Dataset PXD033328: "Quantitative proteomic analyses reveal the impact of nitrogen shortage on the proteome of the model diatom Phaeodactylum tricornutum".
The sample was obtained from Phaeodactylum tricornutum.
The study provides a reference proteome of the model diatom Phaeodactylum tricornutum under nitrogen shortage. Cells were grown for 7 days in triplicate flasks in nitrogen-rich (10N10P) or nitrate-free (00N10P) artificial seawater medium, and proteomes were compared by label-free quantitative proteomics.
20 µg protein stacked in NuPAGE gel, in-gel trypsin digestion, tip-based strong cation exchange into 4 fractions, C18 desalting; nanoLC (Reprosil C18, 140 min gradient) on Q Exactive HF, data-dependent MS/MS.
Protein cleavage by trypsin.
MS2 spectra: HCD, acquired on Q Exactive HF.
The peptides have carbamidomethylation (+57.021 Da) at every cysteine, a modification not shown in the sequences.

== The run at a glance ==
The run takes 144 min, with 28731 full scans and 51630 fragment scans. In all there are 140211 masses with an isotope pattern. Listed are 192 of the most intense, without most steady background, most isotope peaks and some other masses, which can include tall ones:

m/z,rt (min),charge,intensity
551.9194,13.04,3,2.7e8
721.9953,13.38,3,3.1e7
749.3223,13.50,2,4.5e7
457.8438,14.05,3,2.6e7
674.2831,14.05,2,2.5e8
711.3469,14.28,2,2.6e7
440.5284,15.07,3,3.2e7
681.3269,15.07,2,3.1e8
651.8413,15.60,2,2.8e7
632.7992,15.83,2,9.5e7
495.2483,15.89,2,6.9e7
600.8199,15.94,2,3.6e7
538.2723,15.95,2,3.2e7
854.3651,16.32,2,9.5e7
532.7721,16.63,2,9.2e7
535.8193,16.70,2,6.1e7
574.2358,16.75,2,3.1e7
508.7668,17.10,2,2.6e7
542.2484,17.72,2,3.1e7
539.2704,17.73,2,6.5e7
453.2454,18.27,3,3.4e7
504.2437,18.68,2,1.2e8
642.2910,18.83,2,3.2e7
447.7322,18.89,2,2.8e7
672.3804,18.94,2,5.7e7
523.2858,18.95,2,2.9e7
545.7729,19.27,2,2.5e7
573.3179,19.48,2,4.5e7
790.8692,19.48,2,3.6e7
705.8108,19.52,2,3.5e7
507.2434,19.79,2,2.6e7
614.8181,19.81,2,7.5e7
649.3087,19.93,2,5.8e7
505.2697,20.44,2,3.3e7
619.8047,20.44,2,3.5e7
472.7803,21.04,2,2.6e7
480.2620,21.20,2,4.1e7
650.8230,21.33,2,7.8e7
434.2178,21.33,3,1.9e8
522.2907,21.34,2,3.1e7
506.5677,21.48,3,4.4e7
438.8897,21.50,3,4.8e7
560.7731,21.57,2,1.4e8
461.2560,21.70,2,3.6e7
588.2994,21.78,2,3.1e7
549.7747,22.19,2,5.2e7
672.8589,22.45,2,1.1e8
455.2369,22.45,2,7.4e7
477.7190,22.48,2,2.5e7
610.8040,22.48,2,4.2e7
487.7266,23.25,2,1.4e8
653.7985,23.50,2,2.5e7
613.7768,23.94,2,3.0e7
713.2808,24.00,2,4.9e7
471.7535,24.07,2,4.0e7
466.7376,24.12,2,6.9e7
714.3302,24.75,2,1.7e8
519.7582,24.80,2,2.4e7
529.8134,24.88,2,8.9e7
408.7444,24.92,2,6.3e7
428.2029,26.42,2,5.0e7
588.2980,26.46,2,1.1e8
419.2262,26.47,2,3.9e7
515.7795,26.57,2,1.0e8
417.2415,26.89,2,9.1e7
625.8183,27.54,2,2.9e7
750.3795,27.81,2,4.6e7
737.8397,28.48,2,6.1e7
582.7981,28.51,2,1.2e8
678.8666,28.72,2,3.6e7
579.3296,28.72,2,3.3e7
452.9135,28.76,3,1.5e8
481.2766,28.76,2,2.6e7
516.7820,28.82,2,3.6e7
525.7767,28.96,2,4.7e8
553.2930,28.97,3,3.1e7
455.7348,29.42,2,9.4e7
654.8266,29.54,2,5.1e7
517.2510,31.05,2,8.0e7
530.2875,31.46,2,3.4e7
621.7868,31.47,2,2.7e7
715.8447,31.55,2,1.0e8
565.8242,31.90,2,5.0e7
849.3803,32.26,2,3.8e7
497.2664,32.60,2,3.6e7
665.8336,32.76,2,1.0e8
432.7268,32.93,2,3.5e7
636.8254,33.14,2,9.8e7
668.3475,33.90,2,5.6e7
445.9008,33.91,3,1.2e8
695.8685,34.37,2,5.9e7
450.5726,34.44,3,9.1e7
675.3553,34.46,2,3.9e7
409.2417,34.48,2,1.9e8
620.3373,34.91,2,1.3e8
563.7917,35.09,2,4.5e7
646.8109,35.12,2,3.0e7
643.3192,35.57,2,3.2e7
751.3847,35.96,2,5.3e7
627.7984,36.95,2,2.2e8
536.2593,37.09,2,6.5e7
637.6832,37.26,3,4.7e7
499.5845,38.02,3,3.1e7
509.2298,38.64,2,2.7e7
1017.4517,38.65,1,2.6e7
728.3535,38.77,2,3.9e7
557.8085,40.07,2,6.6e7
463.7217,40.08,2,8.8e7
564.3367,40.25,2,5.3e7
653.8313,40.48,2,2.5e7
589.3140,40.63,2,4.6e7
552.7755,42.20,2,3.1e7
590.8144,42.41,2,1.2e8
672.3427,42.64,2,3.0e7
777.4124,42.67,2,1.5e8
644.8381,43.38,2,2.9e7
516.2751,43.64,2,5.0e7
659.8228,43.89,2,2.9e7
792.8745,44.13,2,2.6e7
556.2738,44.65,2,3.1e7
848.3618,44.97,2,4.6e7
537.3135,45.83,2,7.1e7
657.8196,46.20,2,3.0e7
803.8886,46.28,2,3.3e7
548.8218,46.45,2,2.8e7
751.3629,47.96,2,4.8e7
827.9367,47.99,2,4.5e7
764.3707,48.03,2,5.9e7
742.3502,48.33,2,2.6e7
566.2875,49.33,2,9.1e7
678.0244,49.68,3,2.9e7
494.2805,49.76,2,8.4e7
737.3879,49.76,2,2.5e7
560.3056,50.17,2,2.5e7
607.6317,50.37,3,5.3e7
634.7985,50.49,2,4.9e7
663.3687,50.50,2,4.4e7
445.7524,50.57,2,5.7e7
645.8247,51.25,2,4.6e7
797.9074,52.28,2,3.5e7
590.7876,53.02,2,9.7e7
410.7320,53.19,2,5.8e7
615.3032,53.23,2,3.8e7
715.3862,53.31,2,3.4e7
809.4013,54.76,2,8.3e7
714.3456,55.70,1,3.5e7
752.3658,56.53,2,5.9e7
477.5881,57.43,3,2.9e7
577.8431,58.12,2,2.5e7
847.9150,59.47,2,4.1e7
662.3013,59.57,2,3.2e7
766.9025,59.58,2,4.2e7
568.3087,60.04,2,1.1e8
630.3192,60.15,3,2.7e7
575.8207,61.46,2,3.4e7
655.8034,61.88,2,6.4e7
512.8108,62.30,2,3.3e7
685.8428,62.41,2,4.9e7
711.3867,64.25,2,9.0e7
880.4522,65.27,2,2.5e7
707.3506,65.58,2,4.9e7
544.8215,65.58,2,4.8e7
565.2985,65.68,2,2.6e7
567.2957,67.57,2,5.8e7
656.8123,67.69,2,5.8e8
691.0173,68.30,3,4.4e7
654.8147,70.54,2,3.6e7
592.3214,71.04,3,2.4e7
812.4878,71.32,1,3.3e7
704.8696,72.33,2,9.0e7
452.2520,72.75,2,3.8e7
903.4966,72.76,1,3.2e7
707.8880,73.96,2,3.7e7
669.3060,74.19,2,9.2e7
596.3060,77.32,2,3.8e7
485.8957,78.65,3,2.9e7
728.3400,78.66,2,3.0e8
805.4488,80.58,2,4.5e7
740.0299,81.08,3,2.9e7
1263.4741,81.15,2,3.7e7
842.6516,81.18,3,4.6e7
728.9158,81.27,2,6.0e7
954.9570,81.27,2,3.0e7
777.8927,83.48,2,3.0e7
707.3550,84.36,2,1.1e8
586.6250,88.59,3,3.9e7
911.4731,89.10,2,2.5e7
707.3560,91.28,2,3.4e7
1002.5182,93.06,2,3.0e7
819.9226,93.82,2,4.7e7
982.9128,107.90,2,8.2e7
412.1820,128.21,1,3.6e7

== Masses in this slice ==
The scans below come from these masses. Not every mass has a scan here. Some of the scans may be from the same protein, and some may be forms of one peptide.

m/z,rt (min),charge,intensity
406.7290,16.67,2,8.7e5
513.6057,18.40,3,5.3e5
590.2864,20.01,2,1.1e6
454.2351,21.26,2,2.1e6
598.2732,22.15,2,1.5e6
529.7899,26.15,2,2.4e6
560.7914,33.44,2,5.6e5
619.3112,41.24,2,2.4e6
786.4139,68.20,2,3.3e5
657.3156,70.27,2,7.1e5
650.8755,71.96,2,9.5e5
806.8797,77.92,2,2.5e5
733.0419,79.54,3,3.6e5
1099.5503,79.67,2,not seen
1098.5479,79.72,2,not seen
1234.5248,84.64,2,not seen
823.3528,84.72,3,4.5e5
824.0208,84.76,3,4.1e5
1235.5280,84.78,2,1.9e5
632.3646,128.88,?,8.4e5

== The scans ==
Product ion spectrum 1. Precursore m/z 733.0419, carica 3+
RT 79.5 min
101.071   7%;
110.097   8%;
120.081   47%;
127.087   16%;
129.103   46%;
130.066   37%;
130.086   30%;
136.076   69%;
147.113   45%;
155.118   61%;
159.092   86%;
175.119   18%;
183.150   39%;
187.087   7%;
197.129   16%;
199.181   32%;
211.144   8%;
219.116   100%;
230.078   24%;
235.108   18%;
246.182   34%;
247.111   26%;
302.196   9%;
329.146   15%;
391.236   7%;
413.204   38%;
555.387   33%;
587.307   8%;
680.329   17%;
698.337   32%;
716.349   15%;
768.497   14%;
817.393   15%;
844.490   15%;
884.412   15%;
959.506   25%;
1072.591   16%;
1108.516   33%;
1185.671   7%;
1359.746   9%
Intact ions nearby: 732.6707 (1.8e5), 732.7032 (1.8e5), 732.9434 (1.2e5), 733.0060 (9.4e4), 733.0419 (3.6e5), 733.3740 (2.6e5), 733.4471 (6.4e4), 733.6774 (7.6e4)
Proposed peptides:
* M(ox)VNDVDFSSLLDNKDQIVK selected as M+1: 85%
* other: 15%
Annotated peaks: 101.071 is Imm-Q, 120.081 is Imm-F, 129.103 is y(1)-H2O, 130.086 is y(1)-NH3, 147.113 is y(1), 219.116 is a(2), 246.182 is y(2), 247.111 is b(2), 329.146 is int. VND, 844.490 is y(7), 959.506 is y(8), 1072.591 is y(9), 1185.671 is y(10), 1359.746 is y(12)

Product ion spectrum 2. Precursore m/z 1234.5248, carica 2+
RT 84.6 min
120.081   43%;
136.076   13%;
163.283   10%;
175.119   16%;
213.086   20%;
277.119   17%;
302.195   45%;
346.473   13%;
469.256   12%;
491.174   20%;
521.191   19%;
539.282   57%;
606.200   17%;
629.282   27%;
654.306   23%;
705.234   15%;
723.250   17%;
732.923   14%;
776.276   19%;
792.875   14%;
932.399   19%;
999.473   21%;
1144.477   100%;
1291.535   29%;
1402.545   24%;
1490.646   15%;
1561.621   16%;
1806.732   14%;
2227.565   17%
Proposed peptides:
* SDFEEDALAAQFPDYDDYQTK: 90%
Annotated peaks: 120.081 is Imm-F, 136.076 is Imm-Y, 213.086 is int. PD, 277.119 is int. FE, 491.174 is int. PDYD, 521.191 is int. DFEE, 539.282 is y(4), 606.200 is int. PDYDD, 654.306 is y(5), 705.234 is b(6)-H2O, 723.250 is b(6), 776.276 is b(7)-H2O, 932.399 is y(7), 1144.477 is y(9), 1291.535 is y(10), 1490.646 is y(12)

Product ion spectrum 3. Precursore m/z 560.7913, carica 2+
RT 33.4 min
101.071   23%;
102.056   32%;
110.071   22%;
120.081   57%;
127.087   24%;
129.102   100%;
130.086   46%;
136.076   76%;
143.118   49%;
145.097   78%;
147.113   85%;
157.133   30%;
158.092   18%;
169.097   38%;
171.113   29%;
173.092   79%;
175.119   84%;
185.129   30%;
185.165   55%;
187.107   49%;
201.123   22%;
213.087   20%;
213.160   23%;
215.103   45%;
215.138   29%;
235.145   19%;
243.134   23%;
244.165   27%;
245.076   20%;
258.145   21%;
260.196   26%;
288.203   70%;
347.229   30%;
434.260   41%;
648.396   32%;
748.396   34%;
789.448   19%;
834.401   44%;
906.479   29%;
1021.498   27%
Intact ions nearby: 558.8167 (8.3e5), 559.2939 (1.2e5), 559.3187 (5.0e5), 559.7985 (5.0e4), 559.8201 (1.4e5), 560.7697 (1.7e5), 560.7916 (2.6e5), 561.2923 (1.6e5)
Proposed peptides:
* VDEETLSSLK: 99%
Annotated peaks: 102.056 is Imm-E, 129.102 is y(1)-H2O, 130.086 is y(1)-NH3, 147.113 is y(1), 187.107 is a(2), 215.103 is b(2), 260.196 is y(2), 347.229 is y(3), 434.260 is y(4), 648.396 is y(6), 906.479 is y(8), 1021.498 is y(9)

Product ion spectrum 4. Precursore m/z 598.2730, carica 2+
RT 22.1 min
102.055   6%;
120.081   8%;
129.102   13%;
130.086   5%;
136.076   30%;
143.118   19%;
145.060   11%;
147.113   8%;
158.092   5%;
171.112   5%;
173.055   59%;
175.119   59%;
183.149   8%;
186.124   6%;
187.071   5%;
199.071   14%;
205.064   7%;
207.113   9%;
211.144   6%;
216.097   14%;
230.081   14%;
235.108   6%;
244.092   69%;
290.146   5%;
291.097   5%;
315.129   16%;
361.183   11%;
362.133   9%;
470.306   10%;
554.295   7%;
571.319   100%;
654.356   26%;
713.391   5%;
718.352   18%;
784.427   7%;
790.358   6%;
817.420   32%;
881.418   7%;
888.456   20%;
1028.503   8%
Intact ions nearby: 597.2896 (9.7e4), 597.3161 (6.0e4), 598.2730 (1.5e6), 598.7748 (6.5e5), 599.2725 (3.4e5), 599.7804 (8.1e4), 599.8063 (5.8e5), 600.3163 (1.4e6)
Proposed peptides:
* DGAAYM(ox)PIADR: 99%
Annotated peaks: 136.076 is Imm-Y, 145.060 is a(2), 158.092 is y(1)-NH3, 173.055 is b(2), 175.119 is y(1), 183.149 is int. PI-CO, 187.071 is int. AD, 207.113 is int. AY-CO, 211.144 is int. PI, 216.097 is a(3), 235.108 is int. AY, 244.092 is b(3), 290.146 is y(2), 315.129 is b(4), 361.183 is y(3), 554.295 is y(5)-NH3, 571.319 is y(5), 654.356 is y(6)-CH4SO, 718.352 is y(6), 817.420 is y(7)-CH4SO, 881.418 is y(7), 888.456 is y(8)-CH4SO

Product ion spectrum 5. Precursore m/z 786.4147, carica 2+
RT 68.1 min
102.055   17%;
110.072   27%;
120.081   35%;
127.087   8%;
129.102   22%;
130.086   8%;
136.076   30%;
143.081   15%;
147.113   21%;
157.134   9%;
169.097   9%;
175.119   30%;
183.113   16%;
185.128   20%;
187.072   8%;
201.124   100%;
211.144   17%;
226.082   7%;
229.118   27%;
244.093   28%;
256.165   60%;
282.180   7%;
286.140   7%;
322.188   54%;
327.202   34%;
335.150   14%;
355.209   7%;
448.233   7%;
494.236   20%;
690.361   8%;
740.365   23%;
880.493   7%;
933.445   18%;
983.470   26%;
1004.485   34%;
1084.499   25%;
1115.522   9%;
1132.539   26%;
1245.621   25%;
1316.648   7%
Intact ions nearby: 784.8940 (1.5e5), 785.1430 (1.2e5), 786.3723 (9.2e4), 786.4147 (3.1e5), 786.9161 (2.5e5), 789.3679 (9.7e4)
Proposed peptides:
* AALALQANELELCR: 99%
Annotated peaks: 102.055 is Imm-E, 143.081 is b(2), 175.119 is y(1), 256.165 is b(3), 327.202 is b(4), 335.150 is y(2), 448.233 is y(3), 494.236 is y(8)-NH3++, 690.361 is y(5), 933.445 is y(7), 1004.485 is y(8), 1115.522 is y(9)-NH3, 1132.539 is y(9), 1245.621 is y(10), 1316.648 is y(11)

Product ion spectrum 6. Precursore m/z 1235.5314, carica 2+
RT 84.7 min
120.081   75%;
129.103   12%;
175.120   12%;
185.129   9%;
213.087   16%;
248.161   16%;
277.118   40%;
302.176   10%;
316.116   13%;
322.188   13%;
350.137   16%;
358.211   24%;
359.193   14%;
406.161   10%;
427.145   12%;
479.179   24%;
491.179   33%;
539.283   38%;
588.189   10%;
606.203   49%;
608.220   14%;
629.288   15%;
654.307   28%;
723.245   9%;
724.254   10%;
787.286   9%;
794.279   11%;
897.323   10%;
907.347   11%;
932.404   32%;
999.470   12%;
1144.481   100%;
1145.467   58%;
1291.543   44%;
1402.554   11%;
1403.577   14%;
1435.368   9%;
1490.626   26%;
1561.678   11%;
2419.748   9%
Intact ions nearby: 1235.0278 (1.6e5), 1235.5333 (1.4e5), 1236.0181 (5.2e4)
Proposed peptides:
* SDFEEDALAAQFPDYDDYQTK selected as M+2: 99%
Annotated peaks: 120.081 is Imm-F, 129.103 is y(1)-H2O, 185.129 is int. AL, 213.087 is int. PD, 248.161 is y(2), 277.118 is int. FE, 316.116 is int. EDA, 350.137 is b(3), 358.211 is y(3)-H2O, 359.193 is y(3)-NH3, 406.161 is int. FEE, 479.179 is b(4), 491.179 is int. PDYD, 539.283 is y(4), 606.203 is int. PDYDD, 608.220 is b(5), 654.307 is y(5), 723.245 is b(6), 724.254 is b(6) iso1, 794.279 is b(7), 932.404 is y(7), 1144.481 is y(9), 1291.543 is y(10), 1402.554 is y(11)-NH3, 1490.626 is y(12), 1561.678 is y(13)

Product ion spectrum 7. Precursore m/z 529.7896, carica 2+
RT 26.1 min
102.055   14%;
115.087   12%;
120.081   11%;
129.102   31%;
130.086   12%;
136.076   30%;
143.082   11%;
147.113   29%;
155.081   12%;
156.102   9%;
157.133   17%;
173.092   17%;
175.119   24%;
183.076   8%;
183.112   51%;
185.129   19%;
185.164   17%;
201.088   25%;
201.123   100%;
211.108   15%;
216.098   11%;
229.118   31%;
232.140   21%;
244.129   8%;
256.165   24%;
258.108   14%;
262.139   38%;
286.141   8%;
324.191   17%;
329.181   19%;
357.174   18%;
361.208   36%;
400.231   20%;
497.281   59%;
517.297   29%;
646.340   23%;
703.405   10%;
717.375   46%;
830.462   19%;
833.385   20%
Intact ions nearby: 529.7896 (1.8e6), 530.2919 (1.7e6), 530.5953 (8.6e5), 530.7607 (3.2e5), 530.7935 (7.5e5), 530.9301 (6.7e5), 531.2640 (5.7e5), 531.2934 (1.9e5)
Proposed peptides:
* EVIAEGVVDK: 99%
Annotated peaks: 102.055 is a(1), 129.102 is y(1)-H2O, 130.086 is y(1)-NH3, 147.113 is y(1), 157.133 is int. IA-CO, 173.092 is int. AE-CO, 183.076 is int. AE-H2O, 185.129 is int. IA, 201.088 is int. AE, 201.123 is a(2), 211.108 is b(2)-H2O, 229.118 is b(2), 244.129 is y(2)-H2O, 256.165 is int. GVV, 258.108 is int. AEG, 262.139 is y(2), 286.141 is int. EGV, 324.191 is b(3)-H2O, 357.174 is int. AEGV, 361.208 is y(3), 517.297 is y(5), 646.340 is y(6), 717.375 is y(7), 830.462 is y(8)

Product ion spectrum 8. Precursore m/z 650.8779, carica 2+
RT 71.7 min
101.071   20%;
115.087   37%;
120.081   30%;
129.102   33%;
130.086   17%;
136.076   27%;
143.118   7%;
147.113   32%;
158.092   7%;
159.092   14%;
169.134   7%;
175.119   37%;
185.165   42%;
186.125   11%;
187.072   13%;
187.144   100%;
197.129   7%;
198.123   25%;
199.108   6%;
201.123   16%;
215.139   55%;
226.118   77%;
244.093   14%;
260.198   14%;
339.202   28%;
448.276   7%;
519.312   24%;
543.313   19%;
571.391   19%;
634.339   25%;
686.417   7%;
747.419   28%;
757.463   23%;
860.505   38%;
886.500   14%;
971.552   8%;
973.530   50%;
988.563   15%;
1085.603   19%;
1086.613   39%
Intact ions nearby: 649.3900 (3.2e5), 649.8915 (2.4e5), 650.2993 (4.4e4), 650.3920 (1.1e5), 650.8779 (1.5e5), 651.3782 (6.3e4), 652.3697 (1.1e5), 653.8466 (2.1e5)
Proposed peptides:
* TLLSEADVVVVR: 99%
Annotated peaks: 158.092 is y(1)-NH3, 175.119 is y(1), 187.144 is a(2), 197.129 is b(2)-H2O, 215.139 is b(2), 571.391 is y(5), 686.417 is y(6), 757.463 is y(7), 886.500 is y(8), 973.530 is y(9), 1086.613 is y(10)

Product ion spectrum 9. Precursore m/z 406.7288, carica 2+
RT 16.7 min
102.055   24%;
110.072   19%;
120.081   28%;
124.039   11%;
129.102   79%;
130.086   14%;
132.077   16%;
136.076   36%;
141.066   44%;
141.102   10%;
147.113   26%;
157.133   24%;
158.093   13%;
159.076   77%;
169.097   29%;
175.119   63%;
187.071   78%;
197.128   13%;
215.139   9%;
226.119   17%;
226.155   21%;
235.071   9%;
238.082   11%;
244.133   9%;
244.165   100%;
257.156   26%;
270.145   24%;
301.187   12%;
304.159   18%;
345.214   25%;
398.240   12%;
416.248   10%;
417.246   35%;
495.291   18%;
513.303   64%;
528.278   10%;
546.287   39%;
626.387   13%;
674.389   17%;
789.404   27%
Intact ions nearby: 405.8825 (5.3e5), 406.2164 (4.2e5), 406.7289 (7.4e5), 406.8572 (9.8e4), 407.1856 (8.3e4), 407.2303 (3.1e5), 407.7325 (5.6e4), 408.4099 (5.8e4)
Proposed peptides:
* GELPATPK: 99%
Annotated peaks: 102.055 is Imm-E, 129.102 is y(1)-H2O, 130.086 is y(1)-NH3, 141.102 is int. PA-CO, 147.113 is y(1), 159.076 is a(2), 169.097 is int. PA, 187.071 is b(2), 226.155 is y(2)-H2O, 244.165 is y(2), 257.156 is y(5)++, 270.145 is int. PAT, 345.214 is y(3), 398.240 is y(4)-H2O, 416.248 is y(4), 495.291 is y(5)-H2O, 513.303 is y(5), 626.387 is y(6)

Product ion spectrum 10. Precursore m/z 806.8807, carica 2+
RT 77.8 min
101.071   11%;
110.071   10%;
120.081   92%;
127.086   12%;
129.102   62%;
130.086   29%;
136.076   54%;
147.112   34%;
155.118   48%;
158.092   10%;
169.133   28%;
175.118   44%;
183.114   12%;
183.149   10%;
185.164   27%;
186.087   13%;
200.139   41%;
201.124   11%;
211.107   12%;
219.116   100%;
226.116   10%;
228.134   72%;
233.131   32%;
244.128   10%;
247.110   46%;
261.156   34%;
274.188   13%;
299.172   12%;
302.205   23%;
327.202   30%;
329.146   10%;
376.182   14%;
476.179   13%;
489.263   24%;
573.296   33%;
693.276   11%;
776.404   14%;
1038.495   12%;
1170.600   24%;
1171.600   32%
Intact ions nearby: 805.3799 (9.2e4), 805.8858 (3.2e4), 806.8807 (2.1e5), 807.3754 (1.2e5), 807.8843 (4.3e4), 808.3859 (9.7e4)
Proposed peptides:
* M(ox)VNDVDFSSLLDNK: 99%
Annotated peaks: 120.081 is Imm-F, 129.102 is y(1)-H2O, 130.086 is y(1)-NH3, 147.112 is y(1), 183.114 is b(2)-CH4SO, 219.116 is a(2), 244.128 is y(2)-NH3, 247.110 is b(2), 261.156 is y(2), 329.146 is int. VND, 376.182 is y(3), 476.179 is b(4), 489.263 is y(4), 776.404 is y(7), 1038.495 is y(9)

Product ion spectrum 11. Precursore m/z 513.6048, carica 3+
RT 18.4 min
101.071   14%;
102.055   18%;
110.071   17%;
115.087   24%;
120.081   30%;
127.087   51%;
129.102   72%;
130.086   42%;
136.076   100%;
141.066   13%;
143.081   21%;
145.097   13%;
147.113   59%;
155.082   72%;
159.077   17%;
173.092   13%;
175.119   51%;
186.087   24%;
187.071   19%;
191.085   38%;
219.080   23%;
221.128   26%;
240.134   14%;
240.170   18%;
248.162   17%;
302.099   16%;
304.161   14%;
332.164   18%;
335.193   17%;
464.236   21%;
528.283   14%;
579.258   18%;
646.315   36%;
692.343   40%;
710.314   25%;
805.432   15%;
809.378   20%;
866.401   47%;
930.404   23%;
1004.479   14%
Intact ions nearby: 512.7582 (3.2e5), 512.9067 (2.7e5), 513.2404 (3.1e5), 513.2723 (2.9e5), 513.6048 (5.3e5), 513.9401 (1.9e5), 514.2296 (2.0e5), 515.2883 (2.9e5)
Proposed peptides:
* AAGQVDVSGPSTAHIK selected as M+1: 40%
* ASRAVQEAFKDSTK selected as M+1: 15%
* other: 45%
Annotated peaks (top candidate): 101.071 is Imm-Q, 110.071 is Imm-H, 115.087 is a(2), 129.102 is y(1)-H2O, 130.086 is y(1)-NH3, 143.081 is b(2), 147.113 is y(1)

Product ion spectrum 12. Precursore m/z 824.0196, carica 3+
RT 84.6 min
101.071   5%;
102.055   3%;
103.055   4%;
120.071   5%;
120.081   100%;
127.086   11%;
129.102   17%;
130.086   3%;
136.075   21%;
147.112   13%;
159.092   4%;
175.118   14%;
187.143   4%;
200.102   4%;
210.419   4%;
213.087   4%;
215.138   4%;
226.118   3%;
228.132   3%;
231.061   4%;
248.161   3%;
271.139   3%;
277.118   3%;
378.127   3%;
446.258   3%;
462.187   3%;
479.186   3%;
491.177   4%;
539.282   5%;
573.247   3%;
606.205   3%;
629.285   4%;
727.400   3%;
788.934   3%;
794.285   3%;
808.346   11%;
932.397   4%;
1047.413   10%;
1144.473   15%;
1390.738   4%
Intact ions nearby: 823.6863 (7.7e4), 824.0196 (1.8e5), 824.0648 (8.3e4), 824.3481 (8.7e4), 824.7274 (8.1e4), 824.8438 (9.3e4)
Proposed peptides:
* SDFEEDALAAQFPDYDDYQTK selected as M+2: 90%
Annotated peaks: 101.071 is Imm-Q, 102.055 is Imm-E, 120.081 is Imm-F, 129.102 is y(1)-H2O, 130.086 is y(1)-NH3, 136.075 is Imm-Y, 147.112 is y(1), 200.102 is int. AQ, 213.087 is int. PD, 231.061 is int. DD, 248.161 is y(2), 271.139 is int. AAQ, 277.118 is int. FE, 491.177 is int. PDYD, 539.282 is y(4), 606.205 is int. PDYDD, 794.285 is b(7), 932.397 is y(7), 1047.413 is y(8), 1144.473 is y(9)

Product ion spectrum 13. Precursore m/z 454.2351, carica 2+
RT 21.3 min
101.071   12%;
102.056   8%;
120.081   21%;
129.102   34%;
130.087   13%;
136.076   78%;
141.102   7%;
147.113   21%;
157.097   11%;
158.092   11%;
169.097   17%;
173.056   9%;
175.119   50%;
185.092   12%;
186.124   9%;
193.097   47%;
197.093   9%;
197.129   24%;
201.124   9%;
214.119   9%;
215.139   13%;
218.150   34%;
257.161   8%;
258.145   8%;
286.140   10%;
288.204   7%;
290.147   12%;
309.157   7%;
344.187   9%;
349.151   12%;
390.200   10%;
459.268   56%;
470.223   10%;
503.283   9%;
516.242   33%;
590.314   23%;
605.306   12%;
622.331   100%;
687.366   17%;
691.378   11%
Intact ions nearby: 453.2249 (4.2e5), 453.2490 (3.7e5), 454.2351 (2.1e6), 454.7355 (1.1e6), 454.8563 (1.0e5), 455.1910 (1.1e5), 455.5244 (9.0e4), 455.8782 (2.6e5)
Proposed peptides:
* DGIYGQVR: 95%
Annotated peaks: 101.071 is Imm-Q, 136.076 is Imm-Y, 158.092 is y(1)-NH3, 173.056 is b(2), 175.119 is y(1), 257.161 is y(2)-NH3, 258.145 is a(3), 286.140 is b(3), 349.151 is int. YGQ, 459.268 is y(4), 605.306 is y(5)-NH3, 622.331 is y(5)

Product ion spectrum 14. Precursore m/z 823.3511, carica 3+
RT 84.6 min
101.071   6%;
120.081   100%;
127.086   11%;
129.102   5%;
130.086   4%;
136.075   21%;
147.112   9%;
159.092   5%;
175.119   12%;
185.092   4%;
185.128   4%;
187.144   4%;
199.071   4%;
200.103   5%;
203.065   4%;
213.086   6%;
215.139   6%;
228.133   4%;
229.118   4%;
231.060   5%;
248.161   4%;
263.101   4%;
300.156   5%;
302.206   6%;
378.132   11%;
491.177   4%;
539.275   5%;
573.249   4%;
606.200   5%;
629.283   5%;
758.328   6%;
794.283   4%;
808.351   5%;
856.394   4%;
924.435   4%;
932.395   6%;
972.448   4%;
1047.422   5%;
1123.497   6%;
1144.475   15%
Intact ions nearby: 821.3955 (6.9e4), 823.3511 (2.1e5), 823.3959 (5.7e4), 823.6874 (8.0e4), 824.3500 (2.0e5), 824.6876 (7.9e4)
Same neutral mass as scan 2, at another charge and at about the same time. The peaks in common include that scan's y(4), y(7) and y(9).
Proposed peptides:
* SDFEEDALAAQFPDYDDYQTK: 90%
Annotated peaks: 101.071 is Imm-Q, 120.081 is Imm-F, 129.102 is y(1)-H2O, 130.086 is y(1)-NH3, 136.075 is Imm-Y, 147.112 is y(1), 185.092 is int. PD-CO, 185.128 is int. AL, 200.103 is int. AQ, 203.065 is b(2), 213.086 is int. PD, 231.060 is int. DD, 248.161 is y(2), 263.101 is int. DF, 300.156 is int. DAL, 491.177 is int. PDYD, 539.275 is y(4), 606.200 is int. PDYDD, 794.283 is b(7), 932.395 is y(7), 1047.422 is y(8), 1144.475 is y(9)

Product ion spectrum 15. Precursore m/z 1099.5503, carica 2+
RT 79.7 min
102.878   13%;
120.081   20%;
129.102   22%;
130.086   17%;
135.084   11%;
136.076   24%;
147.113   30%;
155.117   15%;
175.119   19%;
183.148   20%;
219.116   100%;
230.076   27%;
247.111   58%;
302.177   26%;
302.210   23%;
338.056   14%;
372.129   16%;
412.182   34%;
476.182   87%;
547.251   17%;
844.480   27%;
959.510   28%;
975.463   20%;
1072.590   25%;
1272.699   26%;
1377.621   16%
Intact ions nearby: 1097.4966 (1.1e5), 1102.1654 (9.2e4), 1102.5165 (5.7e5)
Proposed peptides:
* M(ox)VNDVDFSSLLDNKDQIVK selected as M+2: 90%
Annotated peaks: 120.081 is Imm-F, 129.102 is y(1)-H2O, 130.086 is y(1)-NH3, 147.113 is y(1), 219.116 is a(2), 230.076 is int. ND, 247.111 is b(2), 412.182 is b(4)-CH4SO, 476.182 is b(4), 844.480 is y(7), 959.510 is y(8), 1072.590 is y(9), 1272.699 is y(11)

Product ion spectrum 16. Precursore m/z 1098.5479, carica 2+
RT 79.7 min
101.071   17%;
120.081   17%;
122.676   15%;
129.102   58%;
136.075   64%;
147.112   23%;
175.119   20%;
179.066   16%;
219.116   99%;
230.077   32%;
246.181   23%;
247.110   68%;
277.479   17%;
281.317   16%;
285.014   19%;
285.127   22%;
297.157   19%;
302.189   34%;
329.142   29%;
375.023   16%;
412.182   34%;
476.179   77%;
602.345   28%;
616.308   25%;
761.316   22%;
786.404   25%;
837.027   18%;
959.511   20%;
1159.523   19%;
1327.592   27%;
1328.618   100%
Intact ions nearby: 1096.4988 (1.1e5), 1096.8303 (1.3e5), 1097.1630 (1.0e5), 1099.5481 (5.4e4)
Against scan 10, the neutral mass is about 583.33 Da heavier. Shared peaks include that scan's b(2), b(4) and y(1). Shifted by that mass: scan 10's y(3) to 959.511 (y(8) here).
Proposed peptides:
* M(ox)VNDVDFSSLLDNKDQIVK: 90%
Annotated peaks: 101.071 is Imm-Q, 120.081 is Imm-F, 129.102 is y(1)-H2O, 147.112 is y(1), 219.116 is a(2), 246.181 is y(2), 247.110 is b(2), 329.142 is int. VND, 412.182 is b(4)-CH4SO, 476.179 is b(4), 602.345 is y(5), 959.511 is y(8)

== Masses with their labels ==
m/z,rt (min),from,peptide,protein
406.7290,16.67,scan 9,GELPATPK,YtoQ family protein (B7G1L9)
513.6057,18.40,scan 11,AAGQVDVSGPSTAHIK selected as M+1 (only a guess),"Signal recognition particle subunit SRP72 (B7G7I1), if the peptide is right"
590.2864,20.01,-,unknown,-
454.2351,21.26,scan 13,DGIYGQVR,Protein-S-isoprenylcysteine O-methyltransferase (A0A8J9X3M7)
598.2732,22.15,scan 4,DGAAYM(ox)PIADR,YtoQ family protein (B7G1L9)
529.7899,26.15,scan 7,EVIAEGVVDK,YtoQ family protein (B7G1L9)
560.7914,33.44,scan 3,VDEETLSSLK,Signal recognition particle subunit SRP72 (B7G7I1)
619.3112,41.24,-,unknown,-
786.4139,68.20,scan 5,AALALQANELELCR,Signal recognition particle subunit SRP72 (B7G7I1)
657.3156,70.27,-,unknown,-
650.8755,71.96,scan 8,TLLSEADVVVVR,YtoQ family protein (B7G1L9)
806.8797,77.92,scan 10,M(ox)VNDVDFSSLLDNK,Protein-S-isoprenylcysteine O-methyltransferase (A0A8J9X3M7)
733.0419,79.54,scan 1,M(ox)VNDVDFSSLLDNKDQIVK selected as M+1,Protein-S-isoprenylcysteine O-methyltransferase (A0A8J9X3M7)
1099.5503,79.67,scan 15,M(ox)VNDVDFSSLLDNKDQIVK selected as M+2,Protein-S-isoprenylcysteine O-methyltransferase (A0A8J9X3M7)
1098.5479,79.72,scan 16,M(ox)VNDVDFSSLLDNKDQIVK,Protein-S-isoprenylcysteine O-methyltransferase (A0A8J9X3M7)
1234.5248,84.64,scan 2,SDFEEDALAAQFPDYDDYQTK,Protein-S-isoprenylcysteine O-methyltransferase (A0A8J9X3M7)
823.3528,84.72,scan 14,SDFEEDALAAQFPDYDDYQTK,Protein-S-isoprenylcysteine O-methyltransferase (A0A8J9X3M7)
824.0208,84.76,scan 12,SDFEEDALAAQFPDYDDYQTK selected as M+2,Protein-S-isoprenylcysteine O-methyltransferase (A0A8J9X3M7)
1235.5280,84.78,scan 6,SDFEEDALAAQFPDYDDYQTK selected as M+2,Protein-S-isoprenylcysteine O-methyltransferase (A0A8J9X3M7)
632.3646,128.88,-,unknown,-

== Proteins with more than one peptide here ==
- Scans 1, 2, 6, 10, 12, 13, 14, 15 and 16: 4 peptides of Protein-S-isoprenylcysteine O-methyltransferase (PTTT1_LOCUS21258, A0A8J9X3M7). These scans cover residues 86-104, 184-191 and 229-249 of its 270 residues.
- Scans 3 and 5: 2 peptides of Signal recognition particle subunit SRP72 (PHATRDRAFT_48508, B7G7I1). These scans cover residues 4-13 and 314-327 of its 688 residues. Scan 11 may belong here too.
- Scans 4, 7, 8 and 9: 4 peptides of YtoQ family protein (PHATRDRAFT_46550, B7G1L9). These scans cover residues 47-56, 103-114 and 177-195 of its 203 residues.